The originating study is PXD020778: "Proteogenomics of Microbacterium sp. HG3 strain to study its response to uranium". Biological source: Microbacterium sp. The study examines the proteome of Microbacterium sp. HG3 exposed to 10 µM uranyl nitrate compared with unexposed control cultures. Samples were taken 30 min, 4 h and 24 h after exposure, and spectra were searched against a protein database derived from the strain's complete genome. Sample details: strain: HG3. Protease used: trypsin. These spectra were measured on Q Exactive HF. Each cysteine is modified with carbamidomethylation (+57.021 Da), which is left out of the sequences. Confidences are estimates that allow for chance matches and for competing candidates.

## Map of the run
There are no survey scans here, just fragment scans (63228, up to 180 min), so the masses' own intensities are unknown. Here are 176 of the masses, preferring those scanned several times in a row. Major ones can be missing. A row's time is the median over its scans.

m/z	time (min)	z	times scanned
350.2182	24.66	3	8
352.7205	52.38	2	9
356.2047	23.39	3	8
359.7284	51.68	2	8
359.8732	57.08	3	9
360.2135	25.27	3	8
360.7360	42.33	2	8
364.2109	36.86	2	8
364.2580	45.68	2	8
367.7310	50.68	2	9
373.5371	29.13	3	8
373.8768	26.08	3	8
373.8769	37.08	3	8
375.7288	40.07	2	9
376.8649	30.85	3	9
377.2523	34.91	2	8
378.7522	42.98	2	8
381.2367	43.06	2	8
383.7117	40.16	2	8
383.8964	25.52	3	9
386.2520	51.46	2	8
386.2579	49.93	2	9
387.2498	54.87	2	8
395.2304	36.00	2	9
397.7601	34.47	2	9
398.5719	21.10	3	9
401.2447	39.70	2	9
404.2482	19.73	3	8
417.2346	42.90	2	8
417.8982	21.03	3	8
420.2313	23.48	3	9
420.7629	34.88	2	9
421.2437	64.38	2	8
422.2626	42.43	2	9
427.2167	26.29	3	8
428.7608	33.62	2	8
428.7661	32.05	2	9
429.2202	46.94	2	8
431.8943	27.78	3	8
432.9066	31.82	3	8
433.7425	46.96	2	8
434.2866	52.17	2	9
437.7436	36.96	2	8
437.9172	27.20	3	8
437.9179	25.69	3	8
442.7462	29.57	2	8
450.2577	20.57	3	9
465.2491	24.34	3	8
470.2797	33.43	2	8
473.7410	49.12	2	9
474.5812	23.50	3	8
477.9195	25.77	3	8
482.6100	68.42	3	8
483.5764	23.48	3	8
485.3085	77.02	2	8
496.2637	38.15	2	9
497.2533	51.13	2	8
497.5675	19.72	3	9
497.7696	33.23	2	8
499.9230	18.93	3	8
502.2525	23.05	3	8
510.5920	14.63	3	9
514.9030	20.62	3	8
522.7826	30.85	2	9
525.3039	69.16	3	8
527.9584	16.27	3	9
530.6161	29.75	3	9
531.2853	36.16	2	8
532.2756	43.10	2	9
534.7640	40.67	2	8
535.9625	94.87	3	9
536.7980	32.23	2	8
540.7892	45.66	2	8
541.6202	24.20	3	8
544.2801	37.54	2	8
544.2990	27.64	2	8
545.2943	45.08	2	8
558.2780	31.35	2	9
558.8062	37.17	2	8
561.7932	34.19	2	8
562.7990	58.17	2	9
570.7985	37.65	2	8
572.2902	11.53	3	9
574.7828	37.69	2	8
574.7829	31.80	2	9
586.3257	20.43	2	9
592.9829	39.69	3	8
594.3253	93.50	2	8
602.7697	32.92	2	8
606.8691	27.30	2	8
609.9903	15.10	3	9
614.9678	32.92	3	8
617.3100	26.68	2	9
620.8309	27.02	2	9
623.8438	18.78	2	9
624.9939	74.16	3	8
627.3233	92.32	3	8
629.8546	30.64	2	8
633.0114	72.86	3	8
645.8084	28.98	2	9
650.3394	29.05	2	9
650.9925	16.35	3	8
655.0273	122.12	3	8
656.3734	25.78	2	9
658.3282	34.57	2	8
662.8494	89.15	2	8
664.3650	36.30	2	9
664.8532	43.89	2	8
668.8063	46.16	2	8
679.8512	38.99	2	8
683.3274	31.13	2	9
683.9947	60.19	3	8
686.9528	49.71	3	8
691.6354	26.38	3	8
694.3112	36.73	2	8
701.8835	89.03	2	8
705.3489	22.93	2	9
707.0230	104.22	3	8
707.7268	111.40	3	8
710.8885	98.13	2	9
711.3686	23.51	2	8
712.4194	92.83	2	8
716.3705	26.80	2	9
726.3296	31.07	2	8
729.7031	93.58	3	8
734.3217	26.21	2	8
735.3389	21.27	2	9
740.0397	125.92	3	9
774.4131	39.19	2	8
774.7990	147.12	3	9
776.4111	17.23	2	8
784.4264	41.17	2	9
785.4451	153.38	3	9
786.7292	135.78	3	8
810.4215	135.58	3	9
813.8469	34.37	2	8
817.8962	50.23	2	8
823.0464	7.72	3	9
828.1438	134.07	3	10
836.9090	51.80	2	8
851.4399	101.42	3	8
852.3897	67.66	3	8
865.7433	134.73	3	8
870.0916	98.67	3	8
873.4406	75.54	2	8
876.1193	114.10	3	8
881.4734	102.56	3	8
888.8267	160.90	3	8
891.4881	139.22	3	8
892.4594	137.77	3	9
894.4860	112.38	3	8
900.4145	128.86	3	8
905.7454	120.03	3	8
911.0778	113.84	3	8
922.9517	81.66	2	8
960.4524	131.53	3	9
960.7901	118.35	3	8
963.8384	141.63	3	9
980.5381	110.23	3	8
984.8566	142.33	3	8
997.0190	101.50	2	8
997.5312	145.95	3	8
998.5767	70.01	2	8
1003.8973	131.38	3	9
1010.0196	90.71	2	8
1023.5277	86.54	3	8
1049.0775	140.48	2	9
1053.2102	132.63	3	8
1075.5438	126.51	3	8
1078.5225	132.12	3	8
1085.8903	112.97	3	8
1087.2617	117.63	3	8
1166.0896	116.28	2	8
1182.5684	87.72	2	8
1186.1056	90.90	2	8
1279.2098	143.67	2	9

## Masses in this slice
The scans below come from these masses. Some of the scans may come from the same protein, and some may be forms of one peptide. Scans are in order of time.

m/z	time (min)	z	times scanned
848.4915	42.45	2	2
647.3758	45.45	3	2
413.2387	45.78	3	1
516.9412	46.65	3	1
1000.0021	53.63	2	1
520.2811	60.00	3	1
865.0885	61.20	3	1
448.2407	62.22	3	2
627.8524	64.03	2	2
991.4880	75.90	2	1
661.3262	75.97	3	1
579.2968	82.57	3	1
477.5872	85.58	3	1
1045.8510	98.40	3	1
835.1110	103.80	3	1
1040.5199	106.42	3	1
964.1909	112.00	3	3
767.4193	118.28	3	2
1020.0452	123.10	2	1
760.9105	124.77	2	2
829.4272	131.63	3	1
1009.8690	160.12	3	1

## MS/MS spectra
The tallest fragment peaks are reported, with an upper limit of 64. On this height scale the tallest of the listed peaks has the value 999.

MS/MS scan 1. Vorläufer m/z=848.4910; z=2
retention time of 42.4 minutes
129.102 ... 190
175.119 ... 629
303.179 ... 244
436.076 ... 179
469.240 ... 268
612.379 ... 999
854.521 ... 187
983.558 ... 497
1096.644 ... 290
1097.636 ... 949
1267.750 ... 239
Proposed peptide: LTGGTGLLENKPVLQR 90%
Marked peaks:
* 175.119 = y1
* 303.179 = y2
* 612.379 = y5
* 854.521 = y7
* 983.558 = y8
* 1096.644 = y9
* 469.240 = b6-H2O

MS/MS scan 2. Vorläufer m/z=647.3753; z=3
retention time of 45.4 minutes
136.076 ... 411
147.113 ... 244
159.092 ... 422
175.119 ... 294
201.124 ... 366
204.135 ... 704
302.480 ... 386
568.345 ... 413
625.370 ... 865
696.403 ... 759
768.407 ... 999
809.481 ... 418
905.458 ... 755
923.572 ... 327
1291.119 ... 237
Proposed peptide: IQSRPADHILLAGPPGLGK 90%
Protein: Holliday junction branch migration DNA helicase RuvB (ruvB, A0ACD4BB51, Microbacterium maritypicum)
Marked peaks:
* 147.113 = y1
* 204.135 = y2
* 568.345 = y6
* 625.370 = y7
* 696.403 = y8
* 809.481 = y9
* 768.407 = b7
* 905.458 = b8

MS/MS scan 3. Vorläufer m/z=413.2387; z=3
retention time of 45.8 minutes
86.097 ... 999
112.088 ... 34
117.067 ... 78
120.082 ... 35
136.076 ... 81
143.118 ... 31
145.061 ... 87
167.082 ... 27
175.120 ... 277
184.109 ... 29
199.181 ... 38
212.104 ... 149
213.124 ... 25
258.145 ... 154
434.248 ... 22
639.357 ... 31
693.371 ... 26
Proposed peptide: SGLLPNPLRDR 90%
Protein: Holliday junction branch migration DNA helicase RuvB (ruvB, A0ACD4BB51, Microbacterium maritypicum)
Marked peaks:
* 175.120 = y1
* 434.248 = y7++
* 145.061 = b2
* 258.145 = b3
* 639.357 = y5-NH3
* 117.067 = a2
* 184.109 = int PN-CO
* 212.104 = int PN
* 693.371 = int PNPLRD
* 86.097 = Imm-L/I
* 112.088 = Imm-R-NH3

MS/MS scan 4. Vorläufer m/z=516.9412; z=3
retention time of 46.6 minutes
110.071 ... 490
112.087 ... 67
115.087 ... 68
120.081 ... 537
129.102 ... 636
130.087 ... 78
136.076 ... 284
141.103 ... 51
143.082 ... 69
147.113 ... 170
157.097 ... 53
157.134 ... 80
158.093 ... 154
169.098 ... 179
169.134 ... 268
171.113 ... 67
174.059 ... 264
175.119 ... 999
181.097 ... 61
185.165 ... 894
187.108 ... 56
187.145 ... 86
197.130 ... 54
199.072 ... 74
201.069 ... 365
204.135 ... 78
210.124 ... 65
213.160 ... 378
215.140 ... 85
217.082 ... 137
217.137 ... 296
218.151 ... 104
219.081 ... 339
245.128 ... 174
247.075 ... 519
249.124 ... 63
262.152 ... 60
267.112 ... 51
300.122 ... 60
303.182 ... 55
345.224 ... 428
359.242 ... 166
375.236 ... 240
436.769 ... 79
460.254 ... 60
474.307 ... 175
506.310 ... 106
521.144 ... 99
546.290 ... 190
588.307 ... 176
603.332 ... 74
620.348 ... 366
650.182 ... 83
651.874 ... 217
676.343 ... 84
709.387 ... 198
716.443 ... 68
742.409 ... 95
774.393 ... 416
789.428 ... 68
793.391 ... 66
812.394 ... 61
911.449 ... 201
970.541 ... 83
Proposed peptide: MDTTIDREIVISR 99%
Marked peaks:
* 175.119 = y1
* 262.152 = y2
* 375.236 = y3
* 474.307 = y4
* 716.443 = y6
* 436.769 = y7++
* 651.874 = y11++
* 709.387 = y12++
* 247.075 = b2
* 158.093 = y1-NH3
* 245.128 = y2-NH3
* 970.541 = y8-NH3
* 219.081 = a2
* 112.087 = Imm-R-NH3
Probably mixed in: VLEPAEHWQDGLR (3+, m/z 517.26): b2 213.160, y3 345.224, y4 460.254, y6 774.393, y7 911.449

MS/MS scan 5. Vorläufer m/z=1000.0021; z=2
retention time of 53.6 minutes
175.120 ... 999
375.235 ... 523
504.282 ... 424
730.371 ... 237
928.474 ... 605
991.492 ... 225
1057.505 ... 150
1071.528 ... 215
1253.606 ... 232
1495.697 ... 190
Proposed peptide: QMLQDLGREPTPEELSR 90%
Protein: RNA polymerase sigma factor (NMQ05_08380, A0ACD4BAZ8, Microbacterium maritypicum)
Marked peaks:
* 175.120 = y1
* 375.235 = y3
* 504.282 = y4
* 730.371 = y6
* 928.474 = y8
* 1057.505 = y9
* 1071.528 = b9
* 1495.697 = b13
* 1253.606 = y11-NH3
* 991.492 = parent-NH3++

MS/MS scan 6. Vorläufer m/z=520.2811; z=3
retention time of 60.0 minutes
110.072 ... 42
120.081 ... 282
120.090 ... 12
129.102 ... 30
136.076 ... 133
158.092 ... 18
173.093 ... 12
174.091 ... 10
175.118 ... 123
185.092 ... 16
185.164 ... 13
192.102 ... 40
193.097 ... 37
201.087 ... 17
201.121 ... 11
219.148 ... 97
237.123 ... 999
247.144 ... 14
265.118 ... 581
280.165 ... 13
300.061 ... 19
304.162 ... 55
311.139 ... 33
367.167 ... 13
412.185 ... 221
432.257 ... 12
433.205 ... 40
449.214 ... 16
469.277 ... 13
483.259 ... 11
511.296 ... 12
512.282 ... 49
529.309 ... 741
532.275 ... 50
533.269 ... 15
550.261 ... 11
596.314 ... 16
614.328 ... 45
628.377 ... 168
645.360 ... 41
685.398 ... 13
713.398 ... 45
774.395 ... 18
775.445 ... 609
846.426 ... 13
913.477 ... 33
Proposed peptide: ARIDASVAELVEER isolated at M+1 90%
Marked peaks:
* 175.118 = y1
* 304.162 = y2
* 433.205 = y3
* 532.275 = y4
* 645.360 = y5
* 774.395 = y6
* 614.328 = b6
* 713.398 = b7
* 913.477 = b9
* 158.092 = y1-NH3
* 596.314 = b6-H2O
* 685.398 = a7

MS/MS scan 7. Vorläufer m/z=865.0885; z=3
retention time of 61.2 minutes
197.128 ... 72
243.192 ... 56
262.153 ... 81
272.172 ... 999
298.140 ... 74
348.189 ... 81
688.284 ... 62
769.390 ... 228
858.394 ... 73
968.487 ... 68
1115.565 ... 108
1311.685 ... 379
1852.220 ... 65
Proposed peptide: AQSM(ox)AIEHPLTPAEQIVADADDPR isolated at M+2 60%
Marked peaks:
* 272.172 = y2
* 688.284 = y6
* 858.394 = y8
* 298.140 = int PAE

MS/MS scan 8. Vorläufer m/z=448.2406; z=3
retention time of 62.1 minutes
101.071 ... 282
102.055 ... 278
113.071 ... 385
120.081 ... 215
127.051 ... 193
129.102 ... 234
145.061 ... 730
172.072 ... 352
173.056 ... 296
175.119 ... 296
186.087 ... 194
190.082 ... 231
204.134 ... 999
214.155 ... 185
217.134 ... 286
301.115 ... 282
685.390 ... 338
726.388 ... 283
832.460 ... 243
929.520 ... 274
Proposed peptide: no reliable match

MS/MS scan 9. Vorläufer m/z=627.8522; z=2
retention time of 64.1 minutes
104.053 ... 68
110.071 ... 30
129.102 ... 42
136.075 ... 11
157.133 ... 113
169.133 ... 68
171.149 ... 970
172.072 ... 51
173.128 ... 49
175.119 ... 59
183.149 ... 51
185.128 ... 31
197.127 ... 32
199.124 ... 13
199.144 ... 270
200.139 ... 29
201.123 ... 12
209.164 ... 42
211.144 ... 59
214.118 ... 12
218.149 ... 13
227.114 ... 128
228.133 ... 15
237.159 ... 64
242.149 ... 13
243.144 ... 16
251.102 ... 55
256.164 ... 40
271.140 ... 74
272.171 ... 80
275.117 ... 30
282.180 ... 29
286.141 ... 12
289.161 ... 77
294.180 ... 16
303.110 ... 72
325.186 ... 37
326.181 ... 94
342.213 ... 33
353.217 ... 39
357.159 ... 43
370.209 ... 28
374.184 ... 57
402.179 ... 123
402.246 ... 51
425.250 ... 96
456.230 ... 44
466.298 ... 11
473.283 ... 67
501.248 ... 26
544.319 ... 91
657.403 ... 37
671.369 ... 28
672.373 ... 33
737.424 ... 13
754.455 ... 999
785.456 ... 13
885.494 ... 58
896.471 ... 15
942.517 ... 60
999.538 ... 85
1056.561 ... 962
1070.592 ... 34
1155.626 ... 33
Proposed peptide: VVGGGMPLAALGGR 99%
Protein: Glutamate-1-semialdehyde 2,1-aminomutase (NMQ05_16285, A0ACD4B5E0, Microbacterium maritypicum)
Marked peaks:
* 175.119 = y1
* 289.161 = y3
* 402.246 = y4
* 473.283 = y5
* 544.319 = y6
* 657.403 = y7
* 754.455 = y8
* 885.494 = y9
* 942.517 = y10
* 999.538 = y11
* 1056.561 = y12
* 1155.626 = y13
* 199.144 = b2
* 256.164 = b3
* 370.209 = b5
* 501.248 = b6
* 737.424 = y8-NH3
* 171.149 = a2
* 342.213 = a5
* 157.133 = int LA-CO
* 172.072 = int GGG
* 183.149 = int PL-CO
* 185.128 = int LA
* 211.144 = int PL
* 214.118 = int VGG
* 228.133 = int LGG
* 242.149 = int ALG
* 271.140 = int VGGG
* 282.180 = int PLA
* 303.110 = int GGGM
* 353.217 = int PLAA
* 466.298 = int PLAAL
* 104.053 = Imm-M

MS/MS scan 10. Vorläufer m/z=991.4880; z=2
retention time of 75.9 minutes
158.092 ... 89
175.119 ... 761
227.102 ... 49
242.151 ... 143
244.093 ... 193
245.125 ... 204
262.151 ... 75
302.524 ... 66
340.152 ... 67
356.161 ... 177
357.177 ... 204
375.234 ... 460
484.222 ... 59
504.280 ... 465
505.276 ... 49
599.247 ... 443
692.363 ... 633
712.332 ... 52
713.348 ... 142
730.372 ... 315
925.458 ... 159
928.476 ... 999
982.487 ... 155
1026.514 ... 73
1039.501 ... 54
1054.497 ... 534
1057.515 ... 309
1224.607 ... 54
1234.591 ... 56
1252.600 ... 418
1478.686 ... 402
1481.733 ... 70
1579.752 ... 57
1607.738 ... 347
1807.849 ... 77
Relative to scan 5, this peptide measures about 17.03 Da lighter. Shared peaks include that scan's y1, y3, y4, y6, y8 and y9. Moved by the same mass: scan 5's b9 to 1054.497, b13 to 1478.686.
Proposed peptide: (pyro)-QMLQDLGREPTPEELSR 99%
Protein: RNA polymerase sigma factor (NMQ05_08380, A0ACD4BAZ8, Microbacterium maritypicum)
Marked peaks:
* 175.119 = y1
* 262.151 = y2
* 375.234 = y3
* 504.280 = y4
* 730.372 = y6
* 928.476 = y8
* 1057.515 = y9
* 692.363 = y12++
* 356.161 = b3
* 484.222 = b4
* 599.247 = b5
* 712.332 = b6
* 925.458 = b8
* 1054.497 = b9
* 1252.600 = b11
* 1478.686 = b13
* 1607.738 = b14
* 1807.849 = b16
* 158.092 = y1-NH3
* 245.125 = y2-NH3
* 713.348 = y6-NH3
* 1039.501 = y9-H2O
* 1481.733 = y13-NH3
* 1234.591 = b11-H2O
* 1224.607 = a11
* 982.487 = parent-H2O++
* 227.102 = int EP
* 242.151 = int LQ
* 244.093 = int QD
* 357.177 = int LQD

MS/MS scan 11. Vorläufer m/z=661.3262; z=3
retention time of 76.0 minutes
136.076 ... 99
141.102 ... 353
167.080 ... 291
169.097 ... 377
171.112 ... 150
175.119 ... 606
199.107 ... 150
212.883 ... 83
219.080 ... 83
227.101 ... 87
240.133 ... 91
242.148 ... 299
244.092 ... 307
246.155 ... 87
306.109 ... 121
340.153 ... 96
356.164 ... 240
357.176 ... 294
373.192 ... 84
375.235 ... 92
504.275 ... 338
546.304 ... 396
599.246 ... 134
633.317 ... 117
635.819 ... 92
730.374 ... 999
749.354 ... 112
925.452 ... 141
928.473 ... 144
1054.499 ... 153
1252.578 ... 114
Same neutral mass as scan 10, in a different charge state and at about the same time. The peaks in common include that scan's b8, b9, b11, y1, y3, y4, y6 and y8.
Proposed peptide: (pyro)-QMLQDLGREPTPEELSR 99%
Protein: RNA polymerase sigma factor (NMQ05_08380, A0ACD4BAZ8, Microbacterium maritypicum)
Marked peaks:
* 175.119 = y1
* 375.235 = y3
* 504.275 = y4
* 633.317 = y5
* 730.374 = y6
* 928.473 = y8
* 635.819 = y11++
* 356.164 = b3
* 599.246 = b5
* 925.452 = b8
* 1054.499 = b9
* 1252.578 = b11
* 357.176 = y6-NH3++
* 171.112 = int LG
* 199.107 = int PT
* 227.101 = int EP
* 242.148 = int LQ
* 244.092 = int QD
* 373.192 = int MLQ

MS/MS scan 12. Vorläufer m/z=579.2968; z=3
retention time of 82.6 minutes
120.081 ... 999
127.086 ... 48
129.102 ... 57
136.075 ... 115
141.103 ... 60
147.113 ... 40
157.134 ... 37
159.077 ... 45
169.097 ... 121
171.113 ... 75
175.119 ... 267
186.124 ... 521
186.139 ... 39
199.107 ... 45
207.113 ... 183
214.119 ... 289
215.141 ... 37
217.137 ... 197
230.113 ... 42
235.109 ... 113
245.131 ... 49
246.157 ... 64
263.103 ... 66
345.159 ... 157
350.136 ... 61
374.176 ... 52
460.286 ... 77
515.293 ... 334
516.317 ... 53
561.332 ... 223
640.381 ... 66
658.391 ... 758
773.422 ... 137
Proposed peptide: NVMIEAASFDPTTIAR 99%
Marked peaks:
* 175.119 = y1
* 246.157 = y2
* 460.286 = y4
* 561.332 = y5
* 658.391 = y6
* 773.422 = y7
* 214.119 = b2
* 345.159 = b3
* 640.381 = y6-H2O
* 186.124 = a2
* 159.077 = int AS
* 171.113 = int PT-CO
* 199.107 = int PT
* 207.113 = int SF-CO
* 215.141 = int TI
* 217.137 = int MI-CO
* 230.113 = int AAS
* 235.109 = int SF
* 245.131 = int MI
* 263.103 = int FD
* 350.136 = int SFD
* 374.176 = int MIE
* 120.081 = Imm-F

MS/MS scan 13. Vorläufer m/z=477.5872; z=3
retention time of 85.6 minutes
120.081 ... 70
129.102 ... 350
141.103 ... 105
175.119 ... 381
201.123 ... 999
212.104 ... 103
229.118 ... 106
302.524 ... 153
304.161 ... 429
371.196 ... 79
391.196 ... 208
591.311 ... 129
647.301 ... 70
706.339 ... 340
Proposed peptide: QLEQLLDSLSER 99%
Protein: RNA polymerase sigma factor (NMQ05_08380, A0ACD4BAZ8, Microbacterium maritypicum)
Marked peaks:
* 175.119 = y1
* 304.161 = y2
* 391.196 = y3
* 591.311 = y5
* 706.339 = y6
* 371.196 = b3
* 201.123 = int SL
* 229.118 = int LD

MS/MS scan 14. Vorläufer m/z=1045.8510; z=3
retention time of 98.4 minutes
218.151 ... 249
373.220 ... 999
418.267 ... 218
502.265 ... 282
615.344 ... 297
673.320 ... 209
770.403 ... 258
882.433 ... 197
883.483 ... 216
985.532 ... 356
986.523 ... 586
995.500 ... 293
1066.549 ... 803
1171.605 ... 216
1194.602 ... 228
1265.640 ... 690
Proposed peptide: VLAGTEQAIAELSADGGESAAQAIM(ox)TTDTVAK 90%
Marked peaks:
* 218.151 = y2
* 418.267 = y4
* 882.433 = y8
* 995.500 = y9
* 1066.549 = y10
* 1194.602 = y11
* 1265.640 = y12
* 770.403 = b8
* 883.483 = b9
Probably mixed in: HIITGAGISYGDNAADFGTTWGEALLEPTR (3+, m/z 1045.18): y3 373.220, y4 502.265, y5 615.344, y9 985.532, y10 1171.605

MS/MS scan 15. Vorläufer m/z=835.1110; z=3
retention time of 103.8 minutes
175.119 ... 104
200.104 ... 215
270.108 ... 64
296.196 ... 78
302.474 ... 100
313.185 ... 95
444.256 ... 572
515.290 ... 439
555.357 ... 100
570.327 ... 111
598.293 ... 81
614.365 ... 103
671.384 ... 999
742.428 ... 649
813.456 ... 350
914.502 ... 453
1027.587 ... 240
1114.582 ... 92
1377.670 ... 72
Proposed peptide: QALSGIFGSSAAASEVLTAAGVAPTAR 99%
Marked peaks:
* 175.119 = y1
* 444.256 = y4
* 515.290 = y5
* 614.365 = y6
* 671.384 = y7
* 742.428 = y8
* 813.456 = y9
* 914.502 = y10
* 1027.587 = y11
* 200.104 = b2
* 313.185 = b3
* 570.327 = b6
* 1377.670 = b15

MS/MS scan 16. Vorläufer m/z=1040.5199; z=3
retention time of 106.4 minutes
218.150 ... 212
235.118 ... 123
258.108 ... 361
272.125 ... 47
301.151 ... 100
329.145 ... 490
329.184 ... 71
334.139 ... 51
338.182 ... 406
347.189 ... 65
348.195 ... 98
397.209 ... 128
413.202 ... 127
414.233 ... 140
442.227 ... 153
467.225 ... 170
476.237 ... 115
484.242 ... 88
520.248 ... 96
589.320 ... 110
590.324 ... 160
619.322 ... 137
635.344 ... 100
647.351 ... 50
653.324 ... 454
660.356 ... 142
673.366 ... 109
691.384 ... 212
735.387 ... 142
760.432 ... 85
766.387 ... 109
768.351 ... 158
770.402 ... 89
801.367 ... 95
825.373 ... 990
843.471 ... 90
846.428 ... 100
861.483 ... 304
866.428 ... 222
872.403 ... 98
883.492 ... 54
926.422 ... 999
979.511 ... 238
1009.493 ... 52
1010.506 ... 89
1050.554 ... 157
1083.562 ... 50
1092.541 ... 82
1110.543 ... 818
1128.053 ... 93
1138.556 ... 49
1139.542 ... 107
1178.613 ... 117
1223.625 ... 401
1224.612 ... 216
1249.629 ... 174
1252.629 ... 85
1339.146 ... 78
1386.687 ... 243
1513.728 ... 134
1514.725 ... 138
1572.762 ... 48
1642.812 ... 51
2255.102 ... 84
Relative to scan 14, the neutral mass is about 15.99 Da lighter. Shared peaks include that scan's b8, b9 and y2. Moved by the same mass: scan 14's y8 to 866.428, y9 to 979.511, y10 to 1050.554, y11 to 1178.613, y12 to 1249.629.
Proposed peptide: VLAGTEQAIAELSADGGESAAQAIMTTDTVAK 90%
Marked peaks:
* 218.150 = y2
* 735.387 = y7
* 866.428 = y8
* 979.511 = y9
* 1050.554 = y10
* 1178.613 = y11
* 1249.629 = y12
* 770.402 = b8
* 883.492 = b9
* 1083.562 = b11
Probably mixed in: GIPLHELTPTTGSLEDAYLALTGDSVEYR (3+, m/z 1040.19): y2 338.182, y3 467.225, b6 647.351, y5 653.324, b7 760.432, y6 768.351, y7 825.373, b8 861.483, y8 926.422, y10 1110.543, y11 1223.625, y12 1386.687, y14 1572.762

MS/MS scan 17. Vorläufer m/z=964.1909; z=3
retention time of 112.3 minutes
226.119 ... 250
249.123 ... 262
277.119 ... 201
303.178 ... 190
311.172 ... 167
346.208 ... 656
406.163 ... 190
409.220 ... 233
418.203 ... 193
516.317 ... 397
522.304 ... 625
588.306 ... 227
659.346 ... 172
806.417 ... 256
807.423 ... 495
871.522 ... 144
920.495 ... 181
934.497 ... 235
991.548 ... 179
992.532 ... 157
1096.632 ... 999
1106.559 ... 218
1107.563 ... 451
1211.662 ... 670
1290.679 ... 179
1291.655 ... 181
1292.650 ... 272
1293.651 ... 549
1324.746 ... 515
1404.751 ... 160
Proposed peptide: SIHALPVSEIENLYLDPQLLEAVAQK 90%
Marked peaks:
* 346.208 = y3
* 516.317 = y5
* 871.522 = y8
* 1096.632 = y10
* 1211.662 = y11
* 1324.746 = y12
* 409.220 = b4
* 522.304 = b5
* 934.497 = b9
* 1290.679 = b12
* 226.119 = int PQ
Probably mixed in: FEETQWDAIFAGLDAGR (2+, m/z 963.45): b2 277.119, y3 303.178, b3 406.163, y4 418.203, y6 588.306, y7 659.346, y8 806.417

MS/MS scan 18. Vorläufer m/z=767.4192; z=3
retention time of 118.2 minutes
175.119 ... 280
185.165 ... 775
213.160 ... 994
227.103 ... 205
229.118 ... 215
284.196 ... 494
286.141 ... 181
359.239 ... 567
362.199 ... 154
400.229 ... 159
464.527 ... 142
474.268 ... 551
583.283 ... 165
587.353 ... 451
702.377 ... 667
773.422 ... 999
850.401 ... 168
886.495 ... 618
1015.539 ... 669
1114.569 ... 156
Proposed peptide: unidentified

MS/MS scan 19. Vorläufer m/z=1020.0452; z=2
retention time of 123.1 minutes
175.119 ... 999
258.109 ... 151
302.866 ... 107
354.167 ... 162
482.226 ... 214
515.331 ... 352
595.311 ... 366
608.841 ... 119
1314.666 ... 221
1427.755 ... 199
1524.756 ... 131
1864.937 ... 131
Proposed peptide: (pyro)-QLEQLLDSLSEREAGVIR 90%
Protein: RNA polymerase sigma factor (NMQ05_08380, A0ACD4BAZ8, Microbacterium maritypicum)
Marked peaks:
* 175.119 = y1
* 515.331 = y5
* 608.841 = y11++
* 354.167 = b3
* 482.226 = b4
* 595.311 = b5
* 1524.756 = b13
* 1314.666 = y12-NH3
* 1427.755 = y13-NH3
* 258.109 = int EQ

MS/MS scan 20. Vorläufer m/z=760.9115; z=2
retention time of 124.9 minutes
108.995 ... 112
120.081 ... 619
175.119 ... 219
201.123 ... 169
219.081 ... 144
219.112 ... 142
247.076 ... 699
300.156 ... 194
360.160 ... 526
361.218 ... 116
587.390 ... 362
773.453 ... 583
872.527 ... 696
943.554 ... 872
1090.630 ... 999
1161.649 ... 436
Proposed peptide: MDLAFAVADLIVSR 99%
Marked peaks:
* 175.119 = y1
* 361.218 = y3
* 587.390 = y5
* 773.453 = y7
* 872.527 = y8
* 943.554 = y9
* 1090.630 = y10
* 1161.649 = y11
* 247.076 = b2
* 360.160 = b3
* 219.081 = a2
* 219.112 = int AF
* 300.156 = int DLA
* 120.081 = Imm-F

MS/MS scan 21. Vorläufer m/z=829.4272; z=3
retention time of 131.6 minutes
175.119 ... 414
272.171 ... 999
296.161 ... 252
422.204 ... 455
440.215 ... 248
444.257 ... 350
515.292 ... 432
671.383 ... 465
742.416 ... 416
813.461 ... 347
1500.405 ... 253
Compared with scan 15, the neutral mass is about 17.05 Da lighter. Recurring here: that scan's y1, y4, y5, y7, y8 and y9.
Proposed peptide: (pyro)-QALSGIFGSSAAASEVLTAAGVAPTAR 90%
Marked peaks:
* 175.119 = y1
* 444.257 = y4
* 515.292 = y5
* 671.383 = y7
* 742.416 = y8
* 813.461 = y9
* 296.161 = b3
* 440.215 = b5
* 422.204 = b5-H2O

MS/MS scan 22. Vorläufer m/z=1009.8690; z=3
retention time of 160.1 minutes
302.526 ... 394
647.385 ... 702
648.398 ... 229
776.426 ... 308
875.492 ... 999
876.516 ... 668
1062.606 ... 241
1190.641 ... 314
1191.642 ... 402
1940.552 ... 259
Proposed peptide: GGPVGLSTLAVAVGEEAETVESVVEPYLVR 60%
Protein: Holliday junction branch migration DNA helicase RuvB (ruvB, A0ACD4BB51, Microbacterium maritypicum), if the peptide is right
Marked peaks:
* 647.385 = y5
* 776.426 = y6
* 875.492 = y7
* 1190.641 = y10
* 1191.642 = y10 13C

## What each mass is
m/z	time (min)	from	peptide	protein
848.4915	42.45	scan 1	LTGGTGLLENKPVLQR	-
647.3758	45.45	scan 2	IQSRPADHILLAGPPGLGK	ruvB
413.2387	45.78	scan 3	SGLLPNPLRDR	ruvB
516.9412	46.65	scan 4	MDTTIDREIVISR	-
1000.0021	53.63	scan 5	QMLQDLGREPTPEELSR	RNA polymerase sigma factor (A0ACD4BAZ8)
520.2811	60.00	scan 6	ARIDASVAELVEER isolated at M+1	-
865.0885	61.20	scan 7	AQSM(ox)AIEHPLTPAEQIVADADDPR isolated at M+2 (uncertain)	-
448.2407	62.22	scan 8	unlabelled	-
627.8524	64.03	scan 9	VVGGGMPLAALGGR	Glutamate-1-semialdehyde 2,1-aminomutase (A0ACD4B5E0)
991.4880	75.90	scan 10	(pyro)-QMLQDLGREPTPEELSR	RNA polymerase sigma factor (A0ACD4BAZ8)
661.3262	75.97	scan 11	(pyro)-QMLQDLGREPTPEELSR	RNA polymerase sigma factor (A0ACD4BAZ8)
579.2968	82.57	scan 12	NVMIEAASFDPTTIAR	-
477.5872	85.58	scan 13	QLEQLLDSLSER	RNA polymerase sigma factor (A0ACD4BAZ8)
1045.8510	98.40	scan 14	VLAGTEQAIAELSADGGESAAQAIM(ox)TTDTVAK	-
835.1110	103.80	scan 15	QALSGIFGSSAAASEVLTAAGVAPTAR	-
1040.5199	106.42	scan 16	VLAGTEQAIAELSADGGESAAQAIMTTDTVAK	-
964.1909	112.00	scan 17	SIHALPVSEIENLYLDPQLLEAVAQK	-
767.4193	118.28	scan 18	unlabelled	-
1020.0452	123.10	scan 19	(pyro)-QLEQLLDSLSEREAGVIR	RNA polymerase sigma factor (A0ACD4BAZ8)
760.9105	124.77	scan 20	MDLAFAVADLIVSR	-
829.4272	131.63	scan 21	(pyro)-QALSGIFGSSAAASEVLTAAGVAPTAR	-
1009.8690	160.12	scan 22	GGPVGLSTLAVAVGEEAETVESVVEPYLVR (uncertain)	ruvB, if the peptide is right

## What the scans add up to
- Scans 2 and 3: 2 peptides of Holliday junction branch migration DNA helicase RuvB (ruvB, A0ACD4BB51, Microbacterium maritypicum). These scans cover residues 49-67 and 163-173 of its 341 residues. Scan 22 may belong here too.
- Scans 5, 10, 11, 13 and 19: 3 peptides of RNA polymerase sigma factor (NMQ05_08380, A0ACD4BAZ8, Microbacterium maritypicum). These scans cover residues 269-285 and 343-360 of its 412 residues.